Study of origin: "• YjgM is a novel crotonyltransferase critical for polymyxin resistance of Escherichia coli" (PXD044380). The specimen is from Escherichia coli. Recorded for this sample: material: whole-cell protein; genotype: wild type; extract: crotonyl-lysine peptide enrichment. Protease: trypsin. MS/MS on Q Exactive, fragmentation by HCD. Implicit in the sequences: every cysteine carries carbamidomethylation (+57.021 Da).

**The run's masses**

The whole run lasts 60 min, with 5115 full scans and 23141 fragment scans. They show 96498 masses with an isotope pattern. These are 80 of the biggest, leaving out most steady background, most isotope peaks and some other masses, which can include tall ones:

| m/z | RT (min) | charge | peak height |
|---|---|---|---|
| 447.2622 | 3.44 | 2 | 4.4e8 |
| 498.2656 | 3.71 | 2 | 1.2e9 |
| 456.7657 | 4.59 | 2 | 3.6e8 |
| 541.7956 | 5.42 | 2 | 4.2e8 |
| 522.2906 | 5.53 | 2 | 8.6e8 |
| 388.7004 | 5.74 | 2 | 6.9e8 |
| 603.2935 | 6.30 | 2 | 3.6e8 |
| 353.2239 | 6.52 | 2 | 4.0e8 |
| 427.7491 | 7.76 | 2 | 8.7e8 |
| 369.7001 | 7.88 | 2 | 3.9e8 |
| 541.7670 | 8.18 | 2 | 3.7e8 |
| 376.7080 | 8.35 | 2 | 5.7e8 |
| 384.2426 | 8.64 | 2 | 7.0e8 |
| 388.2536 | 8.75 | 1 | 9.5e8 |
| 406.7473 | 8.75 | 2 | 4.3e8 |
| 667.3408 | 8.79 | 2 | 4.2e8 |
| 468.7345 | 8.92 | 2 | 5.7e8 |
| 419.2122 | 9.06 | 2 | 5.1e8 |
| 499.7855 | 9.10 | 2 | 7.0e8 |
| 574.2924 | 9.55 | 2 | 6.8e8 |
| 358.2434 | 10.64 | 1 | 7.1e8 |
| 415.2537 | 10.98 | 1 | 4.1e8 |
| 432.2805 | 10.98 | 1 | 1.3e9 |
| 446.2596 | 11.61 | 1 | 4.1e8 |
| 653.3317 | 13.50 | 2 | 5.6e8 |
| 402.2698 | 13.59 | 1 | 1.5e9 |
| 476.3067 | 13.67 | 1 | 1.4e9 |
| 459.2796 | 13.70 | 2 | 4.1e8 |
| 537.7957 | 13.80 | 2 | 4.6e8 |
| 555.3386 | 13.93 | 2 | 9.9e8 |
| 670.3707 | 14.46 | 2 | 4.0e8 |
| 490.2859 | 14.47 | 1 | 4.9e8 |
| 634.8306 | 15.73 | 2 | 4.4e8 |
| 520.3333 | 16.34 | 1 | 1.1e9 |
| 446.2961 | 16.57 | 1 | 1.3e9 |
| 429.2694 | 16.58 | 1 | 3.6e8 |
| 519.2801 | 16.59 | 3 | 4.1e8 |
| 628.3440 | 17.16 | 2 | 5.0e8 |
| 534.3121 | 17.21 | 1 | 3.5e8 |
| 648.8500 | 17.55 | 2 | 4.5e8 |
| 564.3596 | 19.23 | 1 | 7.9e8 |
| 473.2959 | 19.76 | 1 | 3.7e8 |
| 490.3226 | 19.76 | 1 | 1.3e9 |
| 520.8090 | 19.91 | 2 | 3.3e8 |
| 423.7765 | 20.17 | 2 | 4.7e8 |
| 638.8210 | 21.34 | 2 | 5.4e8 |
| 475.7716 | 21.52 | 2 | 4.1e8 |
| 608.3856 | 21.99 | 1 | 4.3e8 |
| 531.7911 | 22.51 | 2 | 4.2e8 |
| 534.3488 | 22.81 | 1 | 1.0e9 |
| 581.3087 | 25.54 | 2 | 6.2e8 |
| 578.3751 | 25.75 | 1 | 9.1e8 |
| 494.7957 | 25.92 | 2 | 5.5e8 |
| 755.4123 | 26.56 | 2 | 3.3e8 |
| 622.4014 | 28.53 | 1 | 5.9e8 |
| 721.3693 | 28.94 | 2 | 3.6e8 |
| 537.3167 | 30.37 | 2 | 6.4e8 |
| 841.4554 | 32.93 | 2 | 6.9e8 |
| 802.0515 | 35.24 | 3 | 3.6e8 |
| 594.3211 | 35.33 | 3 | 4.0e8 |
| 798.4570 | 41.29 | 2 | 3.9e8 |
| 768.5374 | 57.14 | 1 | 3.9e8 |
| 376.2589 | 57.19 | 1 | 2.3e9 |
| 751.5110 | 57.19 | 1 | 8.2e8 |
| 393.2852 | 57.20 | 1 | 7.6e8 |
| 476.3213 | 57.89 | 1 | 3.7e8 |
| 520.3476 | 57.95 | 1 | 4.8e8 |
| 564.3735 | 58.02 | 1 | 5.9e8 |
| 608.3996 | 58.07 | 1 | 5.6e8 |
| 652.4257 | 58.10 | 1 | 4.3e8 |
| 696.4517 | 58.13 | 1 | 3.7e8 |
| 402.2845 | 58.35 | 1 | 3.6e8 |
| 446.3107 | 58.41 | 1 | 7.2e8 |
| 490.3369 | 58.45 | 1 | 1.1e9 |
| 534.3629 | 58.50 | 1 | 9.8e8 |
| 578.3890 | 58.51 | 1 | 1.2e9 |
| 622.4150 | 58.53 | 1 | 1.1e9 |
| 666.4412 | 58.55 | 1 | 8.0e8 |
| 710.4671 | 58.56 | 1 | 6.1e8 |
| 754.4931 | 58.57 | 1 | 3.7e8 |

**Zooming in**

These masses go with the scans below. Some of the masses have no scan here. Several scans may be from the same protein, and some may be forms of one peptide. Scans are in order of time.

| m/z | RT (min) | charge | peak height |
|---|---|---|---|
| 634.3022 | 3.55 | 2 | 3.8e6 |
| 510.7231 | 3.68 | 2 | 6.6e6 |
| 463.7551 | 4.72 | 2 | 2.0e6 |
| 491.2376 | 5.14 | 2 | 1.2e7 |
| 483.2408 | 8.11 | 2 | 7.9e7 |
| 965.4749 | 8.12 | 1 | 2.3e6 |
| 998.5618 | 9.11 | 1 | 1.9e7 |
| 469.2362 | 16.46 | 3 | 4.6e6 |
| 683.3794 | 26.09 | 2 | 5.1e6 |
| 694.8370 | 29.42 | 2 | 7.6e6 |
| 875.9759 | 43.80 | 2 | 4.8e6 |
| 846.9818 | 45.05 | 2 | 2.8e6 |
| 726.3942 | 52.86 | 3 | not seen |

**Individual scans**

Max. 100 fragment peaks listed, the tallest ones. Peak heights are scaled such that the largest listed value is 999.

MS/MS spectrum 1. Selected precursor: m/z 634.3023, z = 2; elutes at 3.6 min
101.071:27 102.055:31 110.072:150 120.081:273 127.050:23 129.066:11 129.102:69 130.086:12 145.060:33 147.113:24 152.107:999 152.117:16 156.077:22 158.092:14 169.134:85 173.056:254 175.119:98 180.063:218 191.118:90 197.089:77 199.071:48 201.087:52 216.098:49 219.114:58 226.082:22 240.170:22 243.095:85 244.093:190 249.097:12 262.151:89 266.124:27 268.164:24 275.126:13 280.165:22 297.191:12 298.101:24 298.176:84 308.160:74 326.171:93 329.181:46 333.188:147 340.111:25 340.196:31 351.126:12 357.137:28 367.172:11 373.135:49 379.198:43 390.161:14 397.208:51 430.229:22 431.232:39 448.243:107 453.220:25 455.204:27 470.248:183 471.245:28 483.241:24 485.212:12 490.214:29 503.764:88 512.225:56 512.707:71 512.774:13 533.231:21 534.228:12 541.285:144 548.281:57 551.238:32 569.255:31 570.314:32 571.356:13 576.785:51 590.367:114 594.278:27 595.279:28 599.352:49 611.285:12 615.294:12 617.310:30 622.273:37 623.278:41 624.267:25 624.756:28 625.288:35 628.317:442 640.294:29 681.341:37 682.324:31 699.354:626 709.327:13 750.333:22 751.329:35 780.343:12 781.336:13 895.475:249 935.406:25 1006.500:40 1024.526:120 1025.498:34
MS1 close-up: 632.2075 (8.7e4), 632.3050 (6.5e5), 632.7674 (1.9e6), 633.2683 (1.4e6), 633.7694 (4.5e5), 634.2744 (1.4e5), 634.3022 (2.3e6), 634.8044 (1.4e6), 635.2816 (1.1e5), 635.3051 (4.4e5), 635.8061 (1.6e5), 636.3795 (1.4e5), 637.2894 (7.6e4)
Peptide call: DGAEK(cr)ASAHASR (99%)
Protein: Tryptophan--tRNA ligase (trpS, P00954)
Fragment matches: {"internal GA-CO": 101.071, "Imm-E": 102.055, "Imm-H": 110.072, "internal GA": 129.066, "a2": 145.060, "y1-NH3": 158.092, "b2": 173.056, "y1": 175.119, "internal AE": 201.087, "a3": 216.098, "b3-H2O": 226.082, "internal K(cr)A-CO": 240.170, "b3": 244.093, "y2": 262.151, "internal K(cr)A": 268.164, "internal EK(cr)-CO": 298.176, "internal EK(cr)-H2O": 308.160, "internal EK(cr)": 326.171, "y3": 333.188, "internal ASAH": 367.172, "b4": 373.135, "internal AEK(cr)-H2O": 379.198, "internal AEK(cr)": 397.208, "y8++": 448.243, "y4-NH3": 453.220, "y4": 470.248, "y5": 541.285, "y10++": 548.281, "b5": 569.255, "y6-NH3": 611.285, "y6": 628.317, "b6": 640.294, "y7-H2O": 681.341, "y7-NH3": 682.324, "y7": 699.354, "b8-NH3": 781.336, "y8": 895.475, "y9-H2O": 1006.500, "y9": 1024.526}

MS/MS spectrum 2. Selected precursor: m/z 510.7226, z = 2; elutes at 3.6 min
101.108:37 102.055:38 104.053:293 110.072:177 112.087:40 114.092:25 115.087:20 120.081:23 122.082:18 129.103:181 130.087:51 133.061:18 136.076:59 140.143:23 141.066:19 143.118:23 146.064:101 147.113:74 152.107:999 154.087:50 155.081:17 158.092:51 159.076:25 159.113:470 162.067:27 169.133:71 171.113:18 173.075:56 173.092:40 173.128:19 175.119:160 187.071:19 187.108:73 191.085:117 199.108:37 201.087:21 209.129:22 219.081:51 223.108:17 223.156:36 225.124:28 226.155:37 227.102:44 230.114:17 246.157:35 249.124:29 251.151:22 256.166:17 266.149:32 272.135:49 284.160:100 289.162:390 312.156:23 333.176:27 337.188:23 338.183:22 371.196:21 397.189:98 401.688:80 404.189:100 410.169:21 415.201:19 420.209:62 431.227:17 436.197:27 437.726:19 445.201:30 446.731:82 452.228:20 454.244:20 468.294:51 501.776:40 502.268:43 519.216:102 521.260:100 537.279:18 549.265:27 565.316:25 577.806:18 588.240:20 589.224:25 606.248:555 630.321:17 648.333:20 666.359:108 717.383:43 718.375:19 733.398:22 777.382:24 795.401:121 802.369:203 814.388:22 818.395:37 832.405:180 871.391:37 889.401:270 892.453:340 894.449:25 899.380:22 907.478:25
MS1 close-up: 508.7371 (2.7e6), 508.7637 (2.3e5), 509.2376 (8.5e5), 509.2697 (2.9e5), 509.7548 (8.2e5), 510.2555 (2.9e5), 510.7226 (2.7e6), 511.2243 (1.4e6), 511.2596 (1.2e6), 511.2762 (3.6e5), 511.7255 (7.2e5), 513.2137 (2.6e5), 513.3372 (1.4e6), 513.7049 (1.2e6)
Peptide call: MSK(cr)SDDNR (99%)
Protein: Tryptophan--tRNA ligase (trpS, P00954)
Fragment matches: {"Imm-M": 104.053, "Imm-R-NH3": 112.087, "y1-NH3": 158.092, "y1": 175.119, "a2": 191.085, "b2": 219.081, "y2-NH3": 272.135, "y2": 289.162, "b3-H2O": 397.189, "y6++": 401.688, "y3": 404.189, "b3": 415.201, "y7-H2O++": 436.197, "y7++": 445.201, "y4": 519.216, "y5-H2O": 588.240, "y5-NH3": 589.224, "y5": 606.248, "y6": 802.369, "y7-H2O": 871.391, "y7": 889.401}

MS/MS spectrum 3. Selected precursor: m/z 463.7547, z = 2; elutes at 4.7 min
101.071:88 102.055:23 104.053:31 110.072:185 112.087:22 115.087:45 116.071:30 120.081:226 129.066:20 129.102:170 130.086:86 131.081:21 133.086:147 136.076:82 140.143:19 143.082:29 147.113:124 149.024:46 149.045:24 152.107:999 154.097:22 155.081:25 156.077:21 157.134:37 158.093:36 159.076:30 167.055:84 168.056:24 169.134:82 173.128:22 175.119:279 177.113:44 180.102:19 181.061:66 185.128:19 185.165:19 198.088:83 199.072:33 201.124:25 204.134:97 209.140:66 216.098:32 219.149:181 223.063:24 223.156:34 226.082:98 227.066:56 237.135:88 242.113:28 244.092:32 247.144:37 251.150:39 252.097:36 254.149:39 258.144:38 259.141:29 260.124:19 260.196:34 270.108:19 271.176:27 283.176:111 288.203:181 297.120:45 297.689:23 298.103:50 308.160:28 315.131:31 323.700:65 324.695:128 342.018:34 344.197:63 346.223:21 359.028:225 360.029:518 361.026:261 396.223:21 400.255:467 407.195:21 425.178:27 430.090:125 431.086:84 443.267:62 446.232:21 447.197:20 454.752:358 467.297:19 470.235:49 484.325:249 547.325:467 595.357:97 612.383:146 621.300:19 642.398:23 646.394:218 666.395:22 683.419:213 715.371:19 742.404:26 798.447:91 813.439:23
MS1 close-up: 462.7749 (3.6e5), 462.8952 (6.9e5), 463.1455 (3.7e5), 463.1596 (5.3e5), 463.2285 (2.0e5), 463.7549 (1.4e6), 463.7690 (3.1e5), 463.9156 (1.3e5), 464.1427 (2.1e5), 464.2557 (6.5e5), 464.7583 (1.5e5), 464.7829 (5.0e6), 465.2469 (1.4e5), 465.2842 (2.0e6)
Peptide call: QDAQK(cr)LR (99%)
Protein: Tryptophan--tRNA ligase (trpS, P00954)
Fragment matches: {"a1": 101.071, "Imm-R-NH3": 112.087, "y1-NH3": 158.093, "y1": 175.119, "a2": 216.098, "b2-H2O": 226.082, "b2-NH3": 227.066, "b2": 244.092, "y2-NH3": 271.176, "y2": 288.203, "b3-H2O": 297.120, "b3-NH3": 298.103, "b3": 315.131, "internal AQK(cr)": 396.223, "b4-H2O": 425.178, "p-H2O++": 454.752, "y3-NH3": 467.297, "y3": 484.325, "y4-NH3": 595.357, "y4": 612.383, "b5-H2O": 621.300, "y5-NH3": 666.395, "y5": 683.419, "y6": 798.447}

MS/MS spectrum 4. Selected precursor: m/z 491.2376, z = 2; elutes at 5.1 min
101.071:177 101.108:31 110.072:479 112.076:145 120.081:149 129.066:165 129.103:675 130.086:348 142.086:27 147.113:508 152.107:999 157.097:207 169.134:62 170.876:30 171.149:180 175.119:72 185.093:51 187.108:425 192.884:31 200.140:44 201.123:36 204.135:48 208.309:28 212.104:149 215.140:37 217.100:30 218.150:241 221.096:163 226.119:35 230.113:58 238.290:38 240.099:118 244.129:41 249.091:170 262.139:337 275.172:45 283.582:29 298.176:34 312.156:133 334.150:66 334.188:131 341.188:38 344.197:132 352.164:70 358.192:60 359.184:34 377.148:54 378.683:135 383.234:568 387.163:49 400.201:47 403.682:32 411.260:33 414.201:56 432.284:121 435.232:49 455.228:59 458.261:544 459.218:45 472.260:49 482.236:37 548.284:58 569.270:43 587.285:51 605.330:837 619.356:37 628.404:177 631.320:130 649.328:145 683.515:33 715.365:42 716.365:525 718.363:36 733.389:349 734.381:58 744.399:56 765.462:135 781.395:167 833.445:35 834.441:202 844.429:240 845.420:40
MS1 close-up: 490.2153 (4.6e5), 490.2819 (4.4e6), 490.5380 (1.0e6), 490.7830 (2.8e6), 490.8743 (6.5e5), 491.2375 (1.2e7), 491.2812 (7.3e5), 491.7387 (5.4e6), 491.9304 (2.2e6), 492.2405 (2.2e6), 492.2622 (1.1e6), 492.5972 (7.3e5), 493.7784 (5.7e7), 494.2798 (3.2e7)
Peptide call: M(ox)TQFK(cr)DK (99%)
Protein: Tryptophan--tRNA ligase (trpS, P00954)
Fragment matches: {"Imm-Q": 101.071, "Imm-K": 101.108, "Imm-F": 120.081, "y1-H2O": 129.103, "y1-NH3": 130.086, "y1": 147.113, "b2-CH4SO": 185.093, "a2": 221.096, "y2-H2O": 244.129, "b2": 249.091, "y2": 262.139, "b5-NH3++": 352.164, "y5-H2O++": 358.192, "b3": 377.148, "y3": 458.261, "internal QFK(cr)": 472.260, "p-H2O++": 482.236, "internal QFK(cr)D": 587.285, "y4": 605.330, "y5-NH3": 716.365, "y5": 733.389, "y6": 834.441}

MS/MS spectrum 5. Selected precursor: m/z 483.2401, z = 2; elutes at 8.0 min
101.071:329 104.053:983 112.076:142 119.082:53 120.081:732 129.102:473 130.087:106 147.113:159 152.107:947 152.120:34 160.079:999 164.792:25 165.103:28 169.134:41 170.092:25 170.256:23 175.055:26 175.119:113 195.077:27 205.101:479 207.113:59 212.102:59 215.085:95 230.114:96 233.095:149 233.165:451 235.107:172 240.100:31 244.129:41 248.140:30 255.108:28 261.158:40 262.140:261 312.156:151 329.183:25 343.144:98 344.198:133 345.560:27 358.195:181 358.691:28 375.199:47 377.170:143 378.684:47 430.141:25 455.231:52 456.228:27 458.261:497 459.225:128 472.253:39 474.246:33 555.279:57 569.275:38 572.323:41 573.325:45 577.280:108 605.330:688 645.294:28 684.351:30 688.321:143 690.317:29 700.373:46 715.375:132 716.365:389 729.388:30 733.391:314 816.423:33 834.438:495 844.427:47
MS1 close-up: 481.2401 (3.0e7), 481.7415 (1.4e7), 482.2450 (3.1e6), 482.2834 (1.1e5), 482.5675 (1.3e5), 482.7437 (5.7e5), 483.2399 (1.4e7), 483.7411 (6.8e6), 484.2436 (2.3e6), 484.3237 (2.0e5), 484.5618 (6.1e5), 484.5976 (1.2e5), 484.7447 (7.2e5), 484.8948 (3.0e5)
Relative to scan 4, this peptide measures about 16.00 Da lighter. The peaks in common include scan 4's y1, y2, y3, y4, y5 and y6. Shifted by that mass: that scan's b2 to 233.095.
Peptide call: MTQFK(cr)DK (99%)
Protein: Tryptophan--tRNA ligase (trpS, P00954)
Fragment matches: {"Imm-Q": 101.071, "Imm-M": 104.053, "Imm-F": 120.081, "y1-H2O": 129.102, "y1-NH3": 130.087, "y1": 147.113, "a2": 205.101, "internal TQ-H2O": 212.102, "b2-H2O": 215.085, "internal TQ": 230.114, "b2": 233.095, "y2-H2O": 244.129, "y2": 262.140, "internal K(cr)D": 312.156, "b3-H2O": 343.144, "internal FK(cr)": 344.198, "y5-H2O++": 358.195, "y3": 458.261, "internal FK(cr)D": 459.225, "internal QFK(cr)": 472.253, "y4": 605.330, "y5-H2O": 715.375, "y5-NH3": 716.365, "y5": 733.391, "y6-H2O": 816.423, "y6": 834.438}

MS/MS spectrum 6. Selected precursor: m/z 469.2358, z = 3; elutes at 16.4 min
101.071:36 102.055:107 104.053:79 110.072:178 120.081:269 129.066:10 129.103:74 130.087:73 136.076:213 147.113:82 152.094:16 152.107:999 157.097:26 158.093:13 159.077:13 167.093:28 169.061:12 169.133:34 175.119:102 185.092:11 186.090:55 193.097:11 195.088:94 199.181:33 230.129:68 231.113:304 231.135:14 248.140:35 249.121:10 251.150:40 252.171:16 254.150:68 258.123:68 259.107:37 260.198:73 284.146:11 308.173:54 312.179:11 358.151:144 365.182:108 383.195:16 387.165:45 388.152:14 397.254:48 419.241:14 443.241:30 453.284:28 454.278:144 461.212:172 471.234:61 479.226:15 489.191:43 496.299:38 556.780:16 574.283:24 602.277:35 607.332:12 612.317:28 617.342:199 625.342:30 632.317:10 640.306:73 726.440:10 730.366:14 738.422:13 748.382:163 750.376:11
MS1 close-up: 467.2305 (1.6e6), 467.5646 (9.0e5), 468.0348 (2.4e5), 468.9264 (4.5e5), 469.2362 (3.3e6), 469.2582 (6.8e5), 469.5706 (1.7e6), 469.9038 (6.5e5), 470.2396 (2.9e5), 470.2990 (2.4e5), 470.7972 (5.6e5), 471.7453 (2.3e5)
Peptide call: QFEGK(cr)MYGHLK (99%)
Protein: Tryptophan--tRNA ligase (trpS, P00954)
Fragment matches: {"a1": 101.071, "Imm-E": 102.055, "Imm-M": 104.053, "Imm-H": 110.072, "Imm-F": 120.081, "y1-H2O": 129.103, "y1-NH3": 130.087, "Imm-Y": 136.076, "y1": 147.113, "a2": 248.140, "b2-H2O": 258.123, "b2-NH3": 259.107, "y2": 260.198, "internal GHL": 308.173, "internal YGH": 358.151, "internal EGK(cr)-H2O": 365.182, "internal EGK(cr)": 383.195, "b3-H2O": 387.165, "b3-NH3": 388.152, "y3": 397.254, "y4": 454.278, "internal YGHL": 471.234, "internal MYGH": 489.191, "y9-H2O++": 556.780, "y5": 617.342, "b5-H2O": 640.306, "y6": 748.382}

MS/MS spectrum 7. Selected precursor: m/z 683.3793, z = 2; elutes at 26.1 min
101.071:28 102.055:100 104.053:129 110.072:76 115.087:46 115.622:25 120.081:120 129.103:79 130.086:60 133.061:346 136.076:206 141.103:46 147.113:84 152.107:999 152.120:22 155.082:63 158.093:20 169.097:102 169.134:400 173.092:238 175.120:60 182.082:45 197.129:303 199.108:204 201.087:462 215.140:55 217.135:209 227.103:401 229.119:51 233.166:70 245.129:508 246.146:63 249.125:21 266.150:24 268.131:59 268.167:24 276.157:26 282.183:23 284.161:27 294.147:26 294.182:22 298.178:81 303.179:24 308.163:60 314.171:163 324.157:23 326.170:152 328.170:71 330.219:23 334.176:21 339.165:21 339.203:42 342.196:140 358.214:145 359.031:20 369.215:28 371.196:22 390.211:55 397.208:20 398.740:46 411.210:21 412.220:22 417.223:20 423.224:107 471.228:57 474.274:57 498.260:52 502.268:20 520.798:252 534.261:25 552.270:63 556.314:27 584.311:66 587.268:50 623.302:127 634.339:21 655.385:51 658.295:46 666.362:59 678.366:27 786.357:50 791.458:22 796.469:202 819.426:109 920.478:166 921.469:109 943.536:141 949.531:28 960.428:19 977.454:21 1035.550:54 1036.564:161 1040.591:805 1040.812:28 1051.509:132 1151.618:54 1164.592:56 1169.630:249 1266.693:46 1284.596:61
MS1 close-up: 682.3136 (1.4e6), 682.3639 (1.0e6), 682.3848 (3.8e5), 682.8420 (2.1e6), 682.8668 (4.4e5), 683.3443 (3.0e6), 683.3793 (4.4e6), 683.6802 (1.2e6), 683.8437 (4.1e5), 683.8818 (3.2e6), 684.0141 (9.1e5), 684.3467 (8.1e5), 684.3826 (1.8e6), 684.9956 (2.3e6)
Peptide call: VPEPFIPK(cr)SGAR (99%)
Protein: Tryptophan--tRNA ligase (trpS, P00954)
Fragment matches: {"Imm-E": 102.055, "Imm-F": 120.081, "y1-NH3": 158.093, "a2": 169.134, "y1": 175.120, "b2": 197.129, "a3": 298.178, "y3": 303.179, "b3-H2O": 308.163, "internal PEP": 324.157, "b3": 326.170, "y6++": 342.196, "internal PFI": 358.214, "y4": 390.211, "y7++": 398.740, "internal K(cr)SGA": 412.220, "b4": 423.224, "internal PEPF": 471.228, "y9++": 520.798, "internal PEPFI": 584.311, "y6-NH3": 666.362, "y7": 796.469, "y8": 943.536, "y9": 1040.591, "y10-H2O": 1151.618, "y10": 1169.630, "y11": 1266.693}

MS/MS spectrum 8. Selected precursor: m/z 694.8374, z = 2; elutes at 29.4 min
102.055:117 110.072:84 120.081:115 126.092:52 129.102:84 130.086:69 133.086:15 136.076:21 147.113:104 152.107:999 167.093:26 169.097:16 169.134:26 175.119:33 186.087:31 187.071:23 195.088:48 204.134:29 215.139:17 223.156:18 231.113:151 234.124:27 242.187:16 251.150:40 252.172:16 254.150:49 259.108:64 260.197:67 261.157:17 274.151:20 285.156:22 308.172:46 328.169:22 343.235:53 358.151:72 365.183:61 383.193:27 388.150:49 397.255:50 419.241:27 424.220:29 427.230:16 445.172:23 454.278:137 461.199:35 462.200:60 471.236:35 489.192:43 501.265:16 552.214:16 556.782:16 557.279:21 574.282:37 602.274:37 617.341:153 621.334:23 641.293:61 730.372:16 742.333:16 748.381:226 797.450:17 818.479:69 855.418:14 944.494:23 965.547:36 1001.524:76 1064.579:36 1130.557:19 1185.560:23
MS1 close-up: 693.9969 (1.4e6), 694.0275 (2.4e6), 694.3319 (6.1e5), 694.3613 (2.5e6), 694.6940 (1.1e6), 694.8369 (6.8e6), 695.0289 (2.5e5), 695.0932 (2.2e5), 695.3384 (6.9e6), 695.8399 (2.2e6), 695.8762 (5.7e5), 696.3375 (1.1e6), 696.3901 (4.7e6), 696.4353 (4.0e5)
Against scan 6, this peptide measures about 17.03 Da lighter. The peaks in common include that scan's y1, y2, y3, y4, y5 and y6.
Peptide call: (pyro)-QFEGK(cr)MYGHLK (99%)
Protein: Tryptophan--tRNA ligase (trpS, P00954)
Fragment matches: {"Imm-E": 102.055, "Imm-H": 110.072, "Imm-F": 120.081, "y1-H2O": 129.102, "y1-NH3": 130.086, "Imm-Y": 136.076, "y1": 147.113, "a2": 231.113, "y2-H2O": 242.187, "b2": 259.108, "y2": 260.197, "internal GHL": 308.172, "internal YGH": 358.151, "internal EGK(cr)-H2O": 365.183, "internal EGK(cr)": 383.193, "b3": 388.150, "y3": 397.255, "b4": 445.172, "y4": 454.278, "internal YGHL": 471.236, "internal MYGH": 489.192, "y8++": 501.265, "y9-H2O++": 556.782, "y9-NH3++": 557.279, "y5": 617.341, "b5": 641.293, "y6": 748.381, "y7": 944.494, "y8": 1001.524, "y9": 1130.557}

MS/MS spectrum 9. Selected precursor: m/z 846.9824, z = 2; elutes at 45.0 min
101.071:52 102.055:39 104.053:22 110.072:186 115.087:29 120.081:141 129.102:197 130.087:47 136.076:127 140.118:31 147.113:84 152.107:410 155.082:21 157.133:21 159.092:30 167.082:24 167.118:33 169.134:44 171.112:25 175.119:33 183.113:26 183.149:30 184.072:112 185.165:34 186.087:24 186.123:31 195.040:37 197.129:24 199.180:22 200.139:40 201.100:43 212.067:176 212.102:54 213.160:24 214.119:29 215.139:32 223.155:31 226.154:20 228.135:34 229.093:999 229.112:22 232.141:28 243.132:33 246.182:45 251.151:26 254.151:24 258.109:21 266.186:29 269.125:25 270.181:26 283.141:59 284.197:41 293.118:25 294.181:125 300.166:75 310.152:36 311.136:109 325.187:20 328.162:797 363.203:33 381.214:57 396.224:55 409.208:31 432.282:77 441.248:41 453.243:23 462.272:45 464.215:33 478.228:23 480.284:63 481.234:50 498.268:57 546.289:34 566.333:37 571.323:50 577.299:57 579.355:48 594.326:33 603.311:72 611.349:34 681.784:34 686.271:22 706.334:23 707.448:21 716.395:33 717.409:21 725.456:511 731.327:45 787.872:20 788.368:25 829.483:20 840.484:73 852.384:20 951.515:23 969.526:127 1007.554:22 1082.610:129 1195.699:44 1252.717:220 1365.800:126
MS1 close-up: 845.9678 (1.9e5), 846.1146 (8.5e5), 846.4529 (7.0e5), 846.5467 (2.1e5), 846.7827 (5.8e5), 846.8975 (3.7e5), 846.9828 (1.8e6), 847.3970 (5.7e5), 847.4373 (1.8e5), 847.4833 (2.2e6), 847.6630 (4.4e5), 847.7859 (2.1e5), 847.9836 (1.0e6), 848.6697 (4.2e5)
Peptide call: NNVIGLLEDPK(cr)SVVK (99%)
Protein: Tryptophan--tRNA ligase (trpS, P00954)
Fragment matches: {"Imm-E": 102.055, "y1-H2O": 129.102, "y1-NH3": 130.087, "y1": 147.113, "internal IG": 171.112, "internal VI-CO": 185.165, "internal NV-CO": 186.123, "a2": 201.100, "b2-NH3": 212.067, "internal VI": 213.160, "internal NV": 214.119, "internal LE-CO": 215.139, "b2": 229.093, "internal LE": 243.132, "y2": 246.182, "internal PK(cr)-CO": 266.186, "internal VIG": 270.181, "internal IGL": 284.197, "internal PK(cr)": 294.181, "a3": 300.166, "b3-H2O": 310.152, "b3-NH3": 311.136, "b3": 328.162, "internal PK(cr)S-H2O": 363.203, "internal PK(cr)S": 381.214, "internal DPK(cr)": 409.208, "y4": 432.282, "b4": 441.248, "internal PK(cr)SV": 480.284, "b5": 498.268, "internal PK(cr)SVV": 579.355, "b6-NH3": 594.326, "b6": 611.349, "y6-H2O": 707.448, "y6": 725.456, "y7": 840.484, "y8-H2O": 951.515, "y8": 969.526, "y9": 1082.610, "y10": 1195.699, "y11": 1252.717, "y12": 1365.800}

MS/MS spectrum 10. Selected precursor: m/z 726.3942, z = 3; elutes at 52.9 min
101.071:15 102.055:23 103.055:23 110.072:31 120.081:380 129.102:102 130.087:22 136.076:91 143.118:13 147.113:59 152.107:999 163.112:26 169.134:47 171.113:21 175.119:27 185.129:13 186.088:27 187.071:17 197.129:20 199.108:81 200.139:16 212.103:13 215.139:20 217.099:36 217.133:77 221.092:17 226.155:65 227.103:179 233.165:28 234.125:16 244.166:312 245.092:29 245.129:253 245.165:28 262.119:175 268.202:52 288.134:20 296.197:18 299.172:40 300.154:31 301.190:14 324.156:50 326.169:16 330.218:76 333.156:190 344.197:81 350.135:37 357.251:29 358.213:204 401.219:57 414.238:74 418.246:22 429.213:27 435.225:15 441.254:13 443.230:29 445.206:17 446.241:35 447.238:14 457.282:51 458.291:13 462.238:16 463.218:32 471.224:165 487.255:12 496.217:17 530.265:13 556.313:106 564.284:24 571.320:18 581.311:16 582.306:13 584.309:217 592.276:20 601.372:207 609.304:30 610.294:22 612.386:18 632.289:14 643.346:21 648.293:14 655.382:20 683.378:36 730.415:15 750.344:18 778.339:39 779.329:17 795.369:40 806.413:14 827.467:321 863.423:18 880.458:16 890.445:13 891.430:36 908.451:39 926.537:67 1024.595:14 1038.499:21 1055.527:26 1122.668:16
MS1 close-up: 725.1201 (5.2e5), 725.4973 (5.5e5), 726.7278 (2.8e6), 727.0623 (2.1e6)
Peptide call: FNALYGEIFK(cr)VPEPFIPK (99%)
Protein: Tryptophan--tRNA ligase (trpS, P00954)
Fragment matches: {"Imm-E": 102.055, "Imm-F": 120.081, "y1-H2O": 129.102, "y1-NH3": 130.087, "Imm-Y": 136.076, "y1": 147.113, "y2-H2O": 226.155, "a2": 234.125, "y2": 244.166, "b2-NH3": 245.092, "b2": 262.119, "internal NAL": 299.172, "internal GEI": 300.154, "y5++": 301.190, "internal PEP": 324.156, "internal VPE": 326.169, "b3": 333.156, "internal YGE": 350.135, "y3": 357.251, "internal PFI": 358.213, "y7++": 414.238, "a4": 418.246, "b4-NH3": 429.213, "b4": 446.241, "internal IFK(cr)": 457.282, "internal NALY": 462.238, "internal LYGE": 463.218, "internal PEPF": 471.224, "internal EPFI": 487.255, "a5": 581.311, "internal PEPFI": 584.309, "b5-NH3": 592.276, "y5": 601.372, "b5": 609.304, "y6": 730.415, "b7-NH3": 778.339, "b7": 795.369, "y7": 827.467, "a8": 880.458, "b8-H2O": 890.445, "b8-NH3": 891.430, "b8": 908.451, "y8": 926.537, "b9-NH3": 1038.499, "b9": 1055.527, "y9": 1122.668}

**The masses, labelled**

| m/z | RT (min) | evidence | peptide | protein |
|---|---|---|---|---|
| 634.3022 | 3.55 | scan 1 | DGAEK(cr)ASAHASR | trpS |
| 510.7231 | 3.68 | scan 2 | MSK(cr)SDDNR | trpS |
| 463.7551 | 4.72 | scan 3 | QDAQK(cr)LR | trpS |
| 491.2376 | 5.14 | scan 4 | M(ox)TQFK(cr)DK | trpS |
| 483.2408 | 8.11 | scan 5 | MTQFK(cr)DK | trpS |
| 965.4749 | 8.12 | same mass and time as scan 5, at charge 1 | MTQFK(cr)DK | trpS |
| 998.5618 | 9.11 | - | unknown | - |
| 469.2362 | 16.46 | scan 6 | QFEGK(cr)MYGHLK | trpS |
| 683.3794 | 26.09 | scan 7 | VPEPFIPK(cr)SGAR | trpS |
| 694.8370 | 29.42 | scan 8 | (pyro)-QFEGK(cr)MYGHLK | trpS |
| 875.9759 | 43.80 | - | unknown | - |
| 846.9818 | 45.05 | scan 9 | NNVIGLLEDPK(cr)SVVK | trpS |
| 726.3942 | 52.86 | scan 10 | FNALYGEIFK(cr)VPEPFIPK | trpS |

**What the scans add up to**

- Scans 1, 2, 3, 4, 5, 6, 7, 8, 9 and 10: 8 peptides of Tryptophan--tRNA ligase (trpS, P00954). These scans cover residues 51-57, 107-113, 164-185, 196-218, 264-274 and 308-319 of its 334 residues.